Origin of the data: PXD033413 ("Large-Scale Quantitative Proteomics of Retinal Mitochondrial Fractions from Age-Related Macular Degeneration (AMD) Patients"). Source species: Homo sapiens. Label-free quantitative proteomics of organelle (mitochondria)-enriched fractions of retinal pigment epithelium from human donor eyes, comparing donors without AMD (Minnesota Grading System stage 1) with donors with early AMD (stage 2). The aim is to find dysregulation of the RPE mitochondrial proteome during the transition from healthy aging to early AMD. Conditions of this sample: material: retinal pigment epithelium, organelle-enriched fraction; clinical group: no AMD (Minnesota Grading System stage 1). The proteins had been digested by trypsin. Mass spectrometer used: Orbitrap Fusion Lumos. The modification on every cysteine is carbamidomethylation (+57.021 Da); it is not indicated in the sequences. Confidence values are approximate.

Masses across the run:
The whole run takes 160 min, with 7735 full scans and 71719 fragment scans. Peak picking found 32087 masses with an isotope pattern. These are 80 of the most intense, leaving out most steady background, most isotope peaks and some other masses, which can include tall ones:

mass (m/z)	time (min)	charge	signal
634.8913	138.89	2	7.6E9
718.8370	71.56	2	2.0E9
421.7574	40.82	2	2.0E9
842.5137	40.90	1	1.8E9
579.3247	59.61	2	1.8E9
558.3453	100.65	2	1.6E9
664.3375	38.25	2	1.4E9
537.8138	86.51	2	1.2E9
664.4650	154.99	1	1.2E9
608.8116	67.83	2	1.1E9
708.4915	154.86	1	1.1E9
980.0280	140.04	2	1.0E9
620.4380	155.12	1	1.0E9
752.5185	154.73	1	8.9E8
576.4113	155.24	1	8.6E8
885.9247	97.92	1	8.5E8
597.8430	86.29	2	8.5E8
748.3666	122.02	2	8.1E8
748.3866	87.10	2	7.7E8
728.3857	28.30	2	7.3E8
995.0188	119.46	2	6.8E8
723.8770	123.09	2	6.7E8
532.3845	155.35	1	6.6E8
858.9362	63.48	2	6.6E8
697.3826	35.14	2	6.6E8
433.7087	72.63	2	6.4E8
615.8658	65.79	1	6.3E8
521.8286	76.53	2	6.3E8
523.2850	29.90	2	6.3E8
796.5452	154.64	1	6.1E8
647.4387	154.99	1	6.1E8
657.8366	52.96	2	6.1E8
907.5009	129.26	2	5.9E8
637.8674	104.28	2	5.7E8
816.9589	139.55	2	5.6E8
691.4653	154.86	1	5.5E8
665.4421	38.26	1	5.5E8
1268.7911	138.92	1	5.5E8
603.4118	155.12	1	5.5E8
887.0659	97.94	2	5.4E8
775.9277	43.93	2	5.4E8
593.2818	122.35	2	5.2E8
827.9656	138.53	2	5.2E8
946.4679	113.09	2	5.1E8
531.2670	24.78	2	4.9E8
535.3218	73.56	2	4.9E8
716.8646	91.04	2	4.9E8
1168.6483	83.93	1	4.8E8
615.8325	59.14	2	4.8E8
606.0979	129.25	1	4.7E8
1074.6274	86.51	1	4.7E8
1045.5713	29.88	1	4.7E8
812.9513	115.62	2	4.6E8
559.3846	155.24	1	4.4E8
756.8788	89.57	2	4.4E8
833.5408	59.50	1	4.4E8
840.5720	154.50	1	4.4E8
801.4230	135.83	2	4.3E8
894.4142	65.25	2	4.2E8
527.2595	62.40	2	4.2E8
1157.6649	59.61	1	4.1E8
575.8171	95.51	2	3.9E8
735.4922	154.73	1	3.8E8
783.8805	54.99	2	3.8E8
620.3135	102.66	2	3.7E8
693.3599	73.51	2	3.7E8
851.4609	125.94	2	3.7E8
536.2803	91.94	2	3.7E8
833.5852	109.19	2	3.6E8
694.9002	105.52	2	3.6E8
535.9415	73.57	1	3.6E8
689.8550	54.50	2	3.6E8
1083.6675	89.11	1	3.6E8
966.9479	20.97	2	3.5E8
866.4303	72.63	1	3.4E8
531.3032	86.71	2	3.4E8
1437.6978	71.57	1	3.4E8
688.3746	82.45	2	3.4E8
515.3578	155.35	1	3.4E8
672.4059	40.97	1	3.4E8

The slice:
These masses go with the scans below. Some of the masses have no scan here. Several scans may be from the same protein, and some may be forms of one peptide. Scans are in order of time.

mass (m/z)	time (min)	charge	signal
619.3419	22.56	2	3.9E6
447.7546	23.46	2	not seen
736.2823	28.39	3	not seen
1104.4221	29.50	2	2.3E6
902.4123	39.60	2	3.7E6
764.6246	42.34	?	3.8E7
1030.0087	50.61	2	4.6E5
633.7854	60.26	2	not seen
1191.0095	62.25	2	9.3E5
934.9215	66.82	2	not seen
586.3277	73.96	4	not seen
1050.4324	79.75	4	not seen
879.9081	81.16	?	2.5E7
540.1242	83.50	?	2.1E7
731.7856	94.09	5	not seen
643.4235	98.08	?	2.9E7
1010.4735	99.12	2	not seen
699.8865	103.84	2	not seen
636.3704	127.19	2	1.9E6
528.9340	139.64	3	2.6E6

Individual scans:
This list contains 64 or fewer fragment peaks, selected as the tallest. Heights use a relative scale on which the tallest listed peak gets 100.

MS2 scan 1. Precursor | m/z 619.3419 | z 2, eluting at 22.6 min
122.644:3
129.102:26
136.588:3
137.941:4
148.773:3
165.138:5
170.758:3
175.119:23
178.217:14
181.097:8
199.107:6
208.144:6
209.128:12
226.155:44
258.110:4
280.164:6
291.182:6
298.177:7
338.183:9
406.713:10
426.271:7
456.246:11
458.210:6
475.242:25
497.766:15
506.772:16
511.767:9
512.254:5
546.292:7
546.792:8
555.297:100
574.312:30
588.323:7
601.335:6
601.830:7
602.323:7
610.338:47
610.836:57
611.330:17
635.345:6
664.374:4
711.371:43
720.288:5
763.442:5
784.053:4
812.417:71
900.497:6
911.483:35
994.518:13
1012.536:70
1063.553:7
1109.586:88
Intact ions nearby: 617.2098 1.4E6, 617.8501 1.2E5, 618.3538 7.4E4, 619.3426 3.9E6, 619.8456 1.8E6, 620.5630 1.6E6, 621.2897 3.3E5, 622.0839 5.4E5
Fragment annotation: 175.12 = y1, 338.18 = y2, 475.24 = y3, 574.31 = y4, 711.37 = y5, 812.42 = y6, 406.71 = y6^2, 911.48 = y7, 456.25 = y7^2, 1012.54 = y8, 506.77 = y8^2, 1109.59 = y9, 555.30 = y9^2, 226.16 = b2, 426.27 = b4, 664.37 = b6, 763.44 = b7, 900.50 = b8, 458.21 = y3-17, 994.52 = y8-18, 497.77 = y8-18^2, 546.29 = y9-18^2, 546.79 = y9-17^2, 208.14 = b2-18, 209.13 = b2-17, 610.34 = precursor-18^2, 610.84 = precursor-17^2, 181.10 = int. PT-18, 199.11 = int. PT, 280.16 = int. PTV-18, 298.18 = int. PTV
Call: KPTVTHVHYR - 99%
From: Acyl-CoA:lysophosphatidylglycerol acyltransferase 1 (LPGAT1, Q92604)

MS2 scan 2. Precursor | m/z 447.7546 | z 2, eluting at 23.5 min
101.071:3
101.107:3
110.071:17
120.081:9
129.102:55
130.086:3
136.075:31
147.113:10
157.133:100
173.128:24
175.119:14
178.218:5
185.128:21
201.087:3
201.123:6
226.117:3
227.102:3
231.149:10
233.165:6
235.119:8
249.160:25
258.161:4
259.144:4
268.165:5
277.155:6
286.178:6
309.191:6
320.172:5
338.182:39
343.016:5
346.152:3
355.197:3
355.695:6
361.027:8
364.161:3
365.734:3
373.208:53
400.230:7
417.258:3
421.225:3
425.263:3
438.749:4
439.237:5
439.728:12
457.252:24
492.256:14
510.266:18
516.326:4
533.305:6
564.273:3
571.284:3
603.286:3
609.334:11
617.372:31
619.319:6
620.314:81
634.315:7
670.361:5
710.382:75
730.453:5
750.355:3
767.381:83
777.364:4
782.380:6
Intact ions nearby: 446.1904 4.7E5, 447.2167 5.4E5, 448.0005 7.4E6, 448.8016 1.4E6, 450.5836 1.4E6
Fragment annotation: 147.11 = y1, 373.21 = y3, 510.27 = y4, 609.33 = y5, 710.38 = y6, 355.70 = y6^2, 185.13 = b2, 286.18 = b3, 129.10 = y1-18, 130.09 = y1-17, 355.20 = y3-18, 492.26 = y4-18, 268.17 = b3-18, 157.13 = a2, 438.75 = precursor-18^2, 439.24 = precursor-17^2, 320.17 = int. TVH-18, 338.18 = int. TVH, 346.15 = int. HPE-18, 364.16 = int. HPE, 101.11 = immonium K, 110.07 = immonium H
Call: AITVHPEK - 99%
From: Prolow-density lipoprotein receptor-related protein 1 (LRP1, Q07954)
Looks chimeric with: KFYGPQR, charge 2, m/z 448.24; its peaks: 175.12 = y1, 400.23 = y3, 457.25 = y4, 620.31 = y5, 767.38 = y6

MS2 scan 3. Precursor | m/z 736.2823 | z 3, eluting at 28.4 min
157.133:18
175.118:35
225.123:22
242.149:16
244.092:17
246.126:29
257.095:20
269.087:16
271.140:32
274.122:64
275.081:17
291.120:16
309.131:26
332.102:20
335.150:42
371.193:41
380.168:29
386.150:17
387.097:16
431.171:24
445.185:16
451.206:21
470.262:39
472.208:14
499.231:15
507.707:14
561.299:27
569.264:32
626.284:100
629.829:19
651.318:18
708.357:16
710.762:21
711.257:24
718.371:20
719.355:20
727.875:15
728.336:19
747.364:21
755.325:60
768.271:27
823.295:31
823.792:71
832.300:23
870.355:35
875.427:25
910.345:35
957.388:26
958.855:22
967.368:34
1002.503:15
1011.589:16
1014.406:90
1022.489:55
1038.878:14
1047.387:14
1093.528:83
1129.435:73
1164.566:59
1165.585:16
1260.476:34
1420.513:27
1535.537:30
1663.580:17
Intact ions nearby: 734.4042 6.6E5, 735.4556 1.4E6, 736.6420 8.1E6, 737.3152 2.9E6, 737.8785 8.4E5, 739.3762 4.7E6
Fragment annotation: 175.12 = y1, 335.15 = y2, 472.21 = y3, 569.26 = y4, 626.28 = y5, 755.33 = y6, 870.36 = y7, 957.39 = y8, 1014.41 = y9, 507.71 = y9^2, 1129.44 = y10, 1260.48 = y11, 1420.51 = y12, 710.76 = y12^2, 1535.54 = y13, 768.27 = y13^2, 1663.58 = y14, 832.30 = y14^2, 910.35 = y16^2, 967.37 = y17^2, 1047.39 = y18^2, 274.12 = b2, 445.19 = b4, 823.30 = y14-18^2, 823.79 = y14-17^2, 958.86 = y17-17^2, 1038.88 = y18-17^2, 246.13 = a2, 244.09 = int. QD, 271.14 = int. NGV, 275.08 = int. CN, 332.10 = int. CNG, 431.17 = int. CNGV
Call: LCNGVQDCMDGSDEGPHCR - 99%
From: Prolow-density lipoprotein receptor-related protein 1 (LRP1, Q07954)

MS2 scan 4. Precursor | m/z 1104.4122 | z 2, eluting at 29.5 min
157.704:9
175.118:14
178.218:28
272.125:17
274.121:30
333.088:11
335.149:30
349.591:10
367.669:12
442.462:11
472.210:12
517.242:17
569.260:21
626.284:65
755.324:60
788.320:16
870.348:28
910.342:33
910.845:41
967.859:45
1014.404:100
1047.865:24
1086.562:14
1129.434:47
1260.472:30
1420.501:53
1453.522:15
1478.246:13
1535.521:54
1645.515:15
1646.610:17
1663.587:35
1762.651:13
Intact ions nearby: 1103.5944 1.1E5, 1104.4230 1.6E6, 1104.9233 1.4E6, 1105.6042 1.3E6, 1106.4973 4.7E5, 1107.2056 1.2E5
Compared with scan 3, this peptide measures about 0.98 Da heavier. Recurring here: scan 3's y7, y9, y10, y11, y12, y13, y14 and y16^2. Shifted by that mass, divided by the ion's charge: scan 3's y17^2 to 967.86, y18^2 to 1047.87.
Fragment annotation: 175.12 = y1, 335.15 = y2, 472.21 = y3, 569.26 = y4, 626.28 = y5, 755.32 = y6, 870.35 = y7, 1014.40 = y9, 1129.43 = y10, 1260.47 = y11, 1420.50 = y12, 1535.52 = y13, 1663.59 = y14, 1762.65 = y15, 910.34 = y16^2, 967.86 = y17^2, 1047.87 = y18^2, 274.12 = b2, 788.32 = b7, 272.13 = int. N(deam)GV, 333.09 = int. CN(deam)G, 910.85 = y16^2 M+1
Call: LCN(deam)GVQDCMDGSDEGPHCR - 98%
From: Prolow-density lipoprotein receptor-related protein 1 (LRP1, Q07954)

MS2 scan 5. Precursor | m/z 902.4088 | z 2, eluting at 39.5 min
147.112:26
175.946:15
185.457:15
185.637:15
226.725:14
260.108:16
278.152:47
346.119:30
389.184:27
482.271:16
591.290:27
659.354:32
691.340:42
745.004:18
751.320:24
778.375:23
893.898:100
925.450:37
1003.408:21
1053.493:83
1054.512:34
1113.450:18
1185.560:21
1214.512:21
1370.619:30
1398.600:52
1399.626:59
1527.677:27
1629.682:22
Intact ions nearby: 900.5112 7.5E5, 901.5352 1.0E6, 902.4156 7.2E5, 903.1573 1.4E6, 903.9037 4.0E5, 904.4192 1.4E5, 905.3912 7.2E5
Fragment annotation: 147.11 = y1, 278.15 = y2, 591.29 = y5, 751.32 = y6, 691.34 = b5, 778.38 = b6, 925.45 = b7, 1053.49 = b8, 1398.60 = b11, 389.18 = y3-17, 1629.68 = y13-18, 1370.62 = a11, 893.90 = precursor-17^2, 346.12 = int. QCG
Call: RLEYESFQCGQQMK - 99%
From: Protein GOLM2 (GOLM2, Q6P4E1)

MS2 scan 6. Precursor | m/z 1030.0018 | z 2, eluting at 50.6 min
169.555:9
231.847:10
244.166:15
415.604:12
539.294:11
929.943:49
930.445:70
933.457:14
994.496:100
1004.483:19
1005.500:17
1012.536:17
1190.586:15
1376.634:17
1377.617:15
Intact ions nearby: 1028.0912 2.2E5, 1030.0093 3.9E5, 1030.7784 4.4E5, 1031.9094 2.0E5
Fragment annotation: 244.17 = y2, 539.29 = y5, 933.46 = y8, 1004.48 = y9, 1376.63 = y12, 929.94 = y18^2, 930.45 = y18^2 M+1
Call: LSPGGSLADAWAHQEGTHPK - 90%
From: Serine/threonine-protein kinase TBK1 (TBK1, Q9UHD2)

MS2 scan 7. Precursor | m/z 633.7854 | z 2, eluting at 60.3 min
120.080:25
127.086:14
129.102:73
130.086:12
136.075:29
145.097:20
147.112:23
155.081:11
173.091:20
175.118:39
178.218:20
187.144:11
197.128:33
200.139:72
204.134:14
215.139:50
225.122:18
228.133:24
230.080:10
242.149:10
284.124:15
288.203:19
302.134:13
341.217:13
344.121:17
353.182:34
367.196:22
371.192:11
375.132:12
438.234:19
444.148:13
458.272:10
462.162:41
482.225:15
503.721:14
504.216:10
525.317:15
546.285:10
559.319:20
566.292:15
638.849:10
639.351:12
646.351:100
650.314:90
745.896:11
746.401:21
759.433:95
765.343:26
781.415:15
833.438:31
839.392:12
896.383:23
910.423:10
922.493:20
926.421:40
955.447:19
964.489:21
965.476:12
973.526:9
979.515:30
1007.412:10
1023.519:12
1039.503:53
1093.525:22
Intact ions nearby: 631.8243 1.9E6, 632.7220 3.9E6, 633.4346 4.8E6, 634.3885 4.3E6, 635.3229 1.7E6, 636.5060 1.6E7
Fragment annotation: 147.11 = y1, 204.13 = y2, 367.20 = y3, 482.23 = y4, 650.31 = y6, 765.34 = y7, 896.38 = y8, 371.19 = b3, 129.10 = y1-18, 130.09 = y1-17, 1007.41 = y9-17, 503.72 = y9-18^2, 504.22 = y9-17^2, 225.12 = b2-18, 353.18 = b3-18, 215.14 = a2, 284.12 = int. DPA, 375.13 = int. QMD, 136.08 = immonium Y
Call: ELQMDPADYGK - 99%
From: Protein GOLM2 (GOLM2, Q6P4E1)
Looks chimeric with: DGNGYISAAELR, charge 2, m/z 633.31; its peaks: 175.12 = y1, 288.20 = y2, 344.12 = b4, 559.32 = y5, 646.35 = y6, 759.43 = y7, 922.49 = y8, 979.52 = y9

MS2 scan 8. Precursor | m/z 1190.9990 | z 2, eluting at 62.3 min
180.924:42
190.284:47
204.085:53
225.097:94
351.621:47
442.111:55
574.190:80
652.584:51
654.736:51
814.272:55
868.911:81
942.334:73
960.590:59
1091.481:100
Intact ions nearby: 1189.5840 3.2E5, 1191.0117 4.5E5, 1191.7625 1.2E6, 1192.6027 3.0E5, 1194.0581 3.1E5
Fragment annotation: 1091.48 = y10, 225.10 = b2, 814.27 = b7, 942.33 = b8, 574.19 = int. PGGCSD
Call: SHACENDQYGKPGGCSDICLL - 60%; or another sequence or form - 40%
From: Prolow-density lipoprotein receptor-related protein 1 (LRP1, Q07954), if the peptide is right

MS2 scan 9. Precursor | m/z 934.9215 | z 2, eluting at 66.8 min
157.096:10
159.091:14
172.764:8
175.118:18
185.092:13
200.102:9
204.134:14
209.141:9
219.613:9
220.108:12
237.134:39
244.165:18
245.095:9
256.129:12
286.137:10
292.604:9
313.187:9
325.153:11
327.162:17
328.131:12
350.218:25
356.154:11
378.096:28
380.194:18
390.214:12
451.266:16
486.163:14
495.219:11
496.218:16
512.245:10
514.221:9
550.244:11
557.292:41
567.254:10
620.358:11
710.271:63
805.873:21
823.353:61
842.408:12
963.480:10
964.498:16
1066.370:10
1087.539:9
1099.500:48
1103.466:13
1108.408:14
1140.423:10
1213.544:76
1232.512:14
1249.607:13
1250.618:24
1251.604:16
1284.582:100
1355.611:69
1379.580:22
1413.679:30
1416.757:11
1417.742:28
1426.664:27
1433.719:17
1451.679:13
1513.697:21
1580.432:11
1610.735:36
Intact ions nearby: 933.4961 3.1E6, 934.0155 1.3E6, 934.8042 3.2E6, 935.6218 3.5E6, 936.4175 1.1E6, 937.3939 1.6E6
Fragment annotation: 175.12 = y1, 550.24 = y4, 710.27 = y5, 823.35 = y6, 1099.50 = y8, 1213.54 = y9, 1284.58 = y10, 1355.61 = y11, 1426.66 = y12, 1513.70 = y13, 1610.74 = y14, 805.87 = y14^2, 356.15 = b5, 514.22 = b7, 496.22 = b7-18, 567.25 = b8-18, 157.10 = int. SP-28, 185.09 = int. SP, 256.13 = int. PSA, 512.25 = int. PSAAAN
Call: GGGSPSAAANYLLCTNCR - 99%
From: Sestrin-3 (SESN3, P58005)
Looks chimeric with: DDM(ox)IFEDCGDVPSEPK, charge 2, m/z 935.38; its peaks: 244.17 = y2, 378.10 = b3, 557.29 = y5, 1103.47 = y10, 1232.51 = y11, 1379.58 = y12

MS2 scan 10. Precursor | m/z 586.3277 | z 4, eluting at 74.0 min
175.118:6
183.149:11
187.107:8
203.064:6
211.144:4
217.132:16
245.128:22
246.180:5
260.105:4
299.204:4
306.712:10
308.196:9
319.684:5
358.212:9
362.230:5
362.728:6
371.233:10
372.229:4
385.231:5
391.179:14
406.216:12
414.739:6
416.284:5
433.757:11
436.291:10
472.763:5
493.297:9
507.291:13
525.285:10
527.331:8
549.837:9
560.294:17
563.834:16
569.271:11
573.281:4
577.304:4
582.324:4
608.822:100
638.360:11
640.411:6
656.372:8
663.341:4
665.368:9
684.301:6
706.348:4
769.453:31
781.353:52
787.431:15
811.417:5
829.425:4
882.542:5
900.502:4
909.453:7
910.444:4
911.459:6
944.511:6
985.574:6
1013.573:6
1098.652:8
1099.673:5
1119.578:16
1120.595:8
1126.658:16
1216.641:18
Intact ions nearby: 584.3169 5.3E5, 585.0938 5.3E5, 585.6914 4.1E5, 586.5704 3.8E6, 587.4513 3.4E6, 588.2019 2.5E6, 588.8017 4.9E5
Fragment annotation: 246.18 = y2, 406.22 = y3, 569.27 = y4, 684.30 = y5, 781.35 = y6, 391.18 = y6^2, 909.45 = y7, 1119.58 = y9, 560.29 = y9^2, 1216.64 = y10, 608.82 = y10^2, 665.37 = y11^2, 787.43 = y13^2, 525.29 = y13^3, 527.33 = b4, 640.41 = b5, 769.45 = b6, 385.23 = b6^2, 433.76 = b7^2, 1013.57 = b8, 507.29 = b8^2, 1126.66 = b9, 563.83 = b9^2, 985.57 = a8, 183.15 = int. LP-28, 211.14 = int. LP, 217.13 = int. PF-28, 245.13 = int. PF, 260.11 = int. CV, 308.20 = int. LPP, 358.21 = int. PFL, 436.29 = int. PPLK
Call: IRKEIEPFLPPLKPDYCVK - 99%
From: Retinol dehydrogenase 10 (RDH10, Q8IZV5)

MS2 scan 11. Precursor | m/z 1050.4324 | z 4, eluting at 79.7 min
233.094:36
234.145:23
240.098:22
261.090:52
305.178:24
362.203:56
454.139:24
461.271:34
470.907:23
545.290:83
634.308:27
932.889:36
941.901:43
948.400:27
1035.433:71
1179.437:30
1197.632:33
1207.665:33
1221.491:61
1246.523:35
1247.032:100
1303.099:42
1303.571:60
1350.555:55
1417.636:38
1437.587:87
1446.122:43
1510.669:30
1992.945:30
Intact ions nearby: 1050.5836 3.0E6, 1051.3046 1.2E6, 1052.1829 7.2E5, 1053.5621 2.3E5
Fragment annotation: 634.31 = y5, 1247.03 = y21^2, 1303.57 = y22^2, 1417.64 = y24^2, 1446.12 = y25^2, 1510.67 = y26^2, 261.09 = b2, 1179.44 = b12, 233.09 = a2
Call: MESEGGADDSAEEGDLLDDDDN(deam)EDRGDDQLELIKDDEK - 35%; or MESEGGADDSAEEGDLLDDDDNEDRGDDQLELIKDDEK selected as M+1 - 5%; or MESEGGADDSAEEGDLLDDDDNEDRGDDQ(deam)LELIKDDEK - 5%; or another sequence or form - 55%
From: Heterogeneous nuclear ribonucleoproteins C1/C2 (HNRNPC, P07910), if the peptide is right

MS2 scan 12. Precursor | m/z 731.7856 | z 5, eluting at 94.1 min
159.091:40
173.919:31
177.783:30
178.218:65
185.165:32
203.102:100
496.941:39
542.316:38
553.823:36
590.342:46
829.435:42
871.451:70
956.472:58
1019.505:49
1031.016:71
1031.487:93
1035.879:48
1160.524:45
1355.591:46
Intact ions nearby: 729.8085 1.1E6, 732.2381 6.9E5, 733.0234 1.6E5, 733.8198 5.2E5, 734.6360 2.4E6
Fragment annotation: 871.45 = y7, 1031.49 = y8, 1160.52 = y9, 542.32 = b10^2, 590.34 = b11-17^2
Call: VRKEVGEVSVLVNNAGVVSGHHLLECPDELIER selected as M+1 - 55%; or another sequence or form - 45%
From: Retinol dehydrogenase 10 (RDH10, Q8IZV5), if the peptide is right

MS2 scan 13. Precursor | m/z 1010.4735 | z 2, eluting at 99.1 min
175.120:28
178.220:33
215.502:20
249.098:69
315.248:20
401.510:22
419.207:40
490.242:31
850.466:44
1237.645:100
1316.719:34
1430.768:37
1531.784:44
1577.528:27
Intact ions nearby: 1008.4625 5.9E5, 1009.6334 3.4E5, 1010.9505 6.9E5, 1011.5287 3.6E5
Fragment annotation: 175.12 = y1, 850.47 = y6, 490.24 = b5
Call: STLSTYLEDCKFDRER - 60%; or another sequence or form - 40%
From: COMM domain-containing protein 3 (COMMD3, Q9UBI1), if the peptide is right

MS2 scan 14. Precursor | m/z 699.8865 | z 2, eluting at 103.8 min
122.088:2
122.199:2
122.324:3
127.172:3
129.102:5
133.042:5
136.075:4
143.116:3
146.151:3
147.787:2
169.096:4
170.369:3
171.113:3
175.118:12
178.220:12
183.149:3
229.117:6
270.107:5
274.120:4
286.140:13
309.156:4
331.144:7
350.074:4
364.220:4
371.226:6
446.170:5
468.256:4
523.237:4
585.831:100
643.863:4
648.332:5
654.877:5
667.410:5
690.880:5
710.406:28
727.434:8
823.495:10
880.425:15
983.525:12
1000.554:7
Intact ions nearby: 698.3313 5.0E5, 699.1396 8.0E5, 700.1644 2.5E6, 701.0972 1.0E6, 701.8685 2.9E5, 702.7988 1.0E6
Fragment annotation: 175.12 = y1, 727.43 = y5, 364.22 = y5^2, 1000.55 = y7, 585.83 = y9^2, 229.12 = b2, 286.14 = b3, 710.41 = y5-17, 823.50 = y6-17, 983.53 = y7-17, 690.88 = precursor-18^2, 143.12 = int. GL-28, 171.11 = int. GL, 274.12 = int. LC, 331.14 = int. GLC, 446.17 = int. DGLC, 133.04 = immonium C(cam)
Call: LDGLCIPLRWR - 98%
From: Prolow-density lipoprotein receptor-related protein 1 (LRP1, Q07954)

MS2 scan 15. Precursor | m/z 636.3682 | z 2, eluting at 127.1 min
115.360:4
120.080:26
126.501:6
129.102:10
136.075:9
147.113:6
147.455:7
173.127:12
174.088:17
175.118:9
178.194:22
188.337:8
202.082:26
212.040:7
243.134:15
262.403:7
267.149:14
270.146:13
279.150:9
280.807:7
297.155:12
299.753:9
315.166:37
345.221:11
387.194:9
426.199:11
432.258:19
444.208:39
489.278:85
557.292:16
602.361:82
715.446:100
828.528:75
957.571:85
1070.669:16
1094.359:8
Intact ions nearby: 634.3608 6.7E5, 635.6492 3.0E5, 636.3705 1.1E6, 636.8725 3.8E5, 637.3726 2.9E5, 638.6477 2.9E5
Fragment annotation: 175.12 = y1, 345.22 = y3, 432.26 = y4, 489.28 = y5, 602.36 = y6, 715.45 = y7, 828.53 = y8, 957.57 = y9, 202.08 = b2, 315.17 = b3, 444.21 = b4, 557.29 = b5, 297.16 = b3-18, 426.20 = b4-18, 174.09 = a2, 243.13 = int. LE
Call: NSLEILLGSIGR - 99%
From: COMM domain-containing protein 3 (COMMD3, Q9UBI1)

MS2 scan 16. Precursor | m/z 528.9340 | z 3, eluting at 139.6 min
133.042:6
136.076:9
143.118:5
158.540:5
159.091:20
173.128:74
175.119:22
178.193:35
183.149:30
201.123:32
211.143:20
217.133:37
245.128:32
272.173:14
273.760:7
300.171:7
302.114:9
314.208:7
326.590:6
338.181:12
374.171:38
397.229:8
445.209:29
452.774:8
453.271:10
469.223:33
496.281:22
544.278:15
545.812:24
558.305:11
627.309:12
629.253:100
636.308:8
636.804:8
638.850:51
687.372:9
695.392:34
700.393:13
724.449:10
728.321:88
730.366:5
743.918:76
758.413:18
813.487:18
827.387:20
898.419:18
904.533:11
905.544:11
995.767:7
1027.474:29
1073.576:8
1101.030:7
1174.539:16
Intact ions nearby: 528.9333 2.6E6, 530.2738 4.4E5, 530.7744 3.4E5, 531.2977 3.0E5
Fragment annotation: 175.12 = y1, 338.18 = y2, 469.22 = y3, 629.25 = y4, 728.32 = y5, 827.39 = y6, 898.42 = y7, 1027.47 = y8, 1174.54 = y9, 636.31 = y10^2, 201.12 = b2, 314.21 = b3, 687.37 = b6, 758.41 = b7, 173.13 = a2, 183.15 = int. LP-28, 211.14 = int. LP, 217.13 = int. PF-28, 245.13 = int. PF, 374.17 = int. PFE, 445.21 = int. PFEA, 544.28 = int. PFEAV, 133.04 = immonium C(cam), 136.08 = immonium Y, 636.80 = y10^2 M+1
Call: SILPFEAVVCMYR - 99%
From: Retinol dehydrogenase 10 (RDH10, Q8IZV5)

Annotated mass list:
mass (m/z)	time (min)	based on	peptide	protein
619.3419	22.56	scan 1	KPTVTHVHYR	LPGAT1
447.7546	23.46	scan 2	AITVHPEK	LRP1
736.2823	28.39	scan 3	LCNGVQDCMDGSDEGPHCR	LRP1
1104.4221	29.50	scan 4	LCN(deam)GVQDCMDGSDEGPHCR	LRP1
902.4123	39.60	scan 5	RLEYESFQCGQQMK	GOLM2
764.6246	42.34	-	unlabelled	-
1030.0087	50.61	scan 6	LSPGGSLADAWAHQEGTHPK	TBK1
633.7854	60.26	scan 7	ELQMDPADYGK	GOLM2
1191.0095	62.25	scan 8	SHACENDQYGKPGGCSDICLL (uncertain)	LRP1, if the peptide is right
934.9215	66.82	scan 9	GGGSPSAAANYLLCTNCR	SESN3
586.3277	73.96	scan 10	IRKEIEPFLPPLKPDYCVK	RDH10
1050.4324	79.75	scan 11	MESEGGADDSAEEGDLLDDDDN(deam)EDRGDDQLELIKDDEK (only a guess)	HNRNPC, if the peptide is right
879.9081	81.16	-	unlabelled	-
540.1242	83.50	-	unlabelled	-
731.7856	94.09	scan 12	VRKEVGEVSVLVNNAGVVSGHHLLECPDELIER selected as M+1 (uncertain)	RDH10, if the peptide is right
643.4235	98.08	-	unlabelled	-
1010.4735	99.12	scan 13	STLSTYLEDCKFDRER (uncertain)	COMMD3, if the peptide is right
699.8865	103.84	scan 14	LDGLCIPLRWR	LRP1
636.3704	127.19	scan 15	NSLEILLGSIGR	COMMD3
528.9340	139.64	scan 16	SILPFEAVVCMYR	RDH10

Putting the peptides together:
- Scans 2, 3, 4 and 14: 3 peptides of Prolow-density lipoprotein receptor-related protein 1 (LRP1, Q07954). These scans cover residues 91-109, 1071-1081 and 2012-2019 of its 4544 residues. Scan 8 may belong here too.
- Scans 5 and 7: 2 peptides of Protein GOLM2 (GOLM2, Q6P4E1). These scans cover residues 157-170 and 419-429 of its 436 residues.
- Scans 10 and 16: 2 peptides of Retinol dehydrogenase 10 (RDH10, Q8IZV5). These scans cover residues 256-274 and 301-313 of its 341 residues. Scan 12 may belong here too.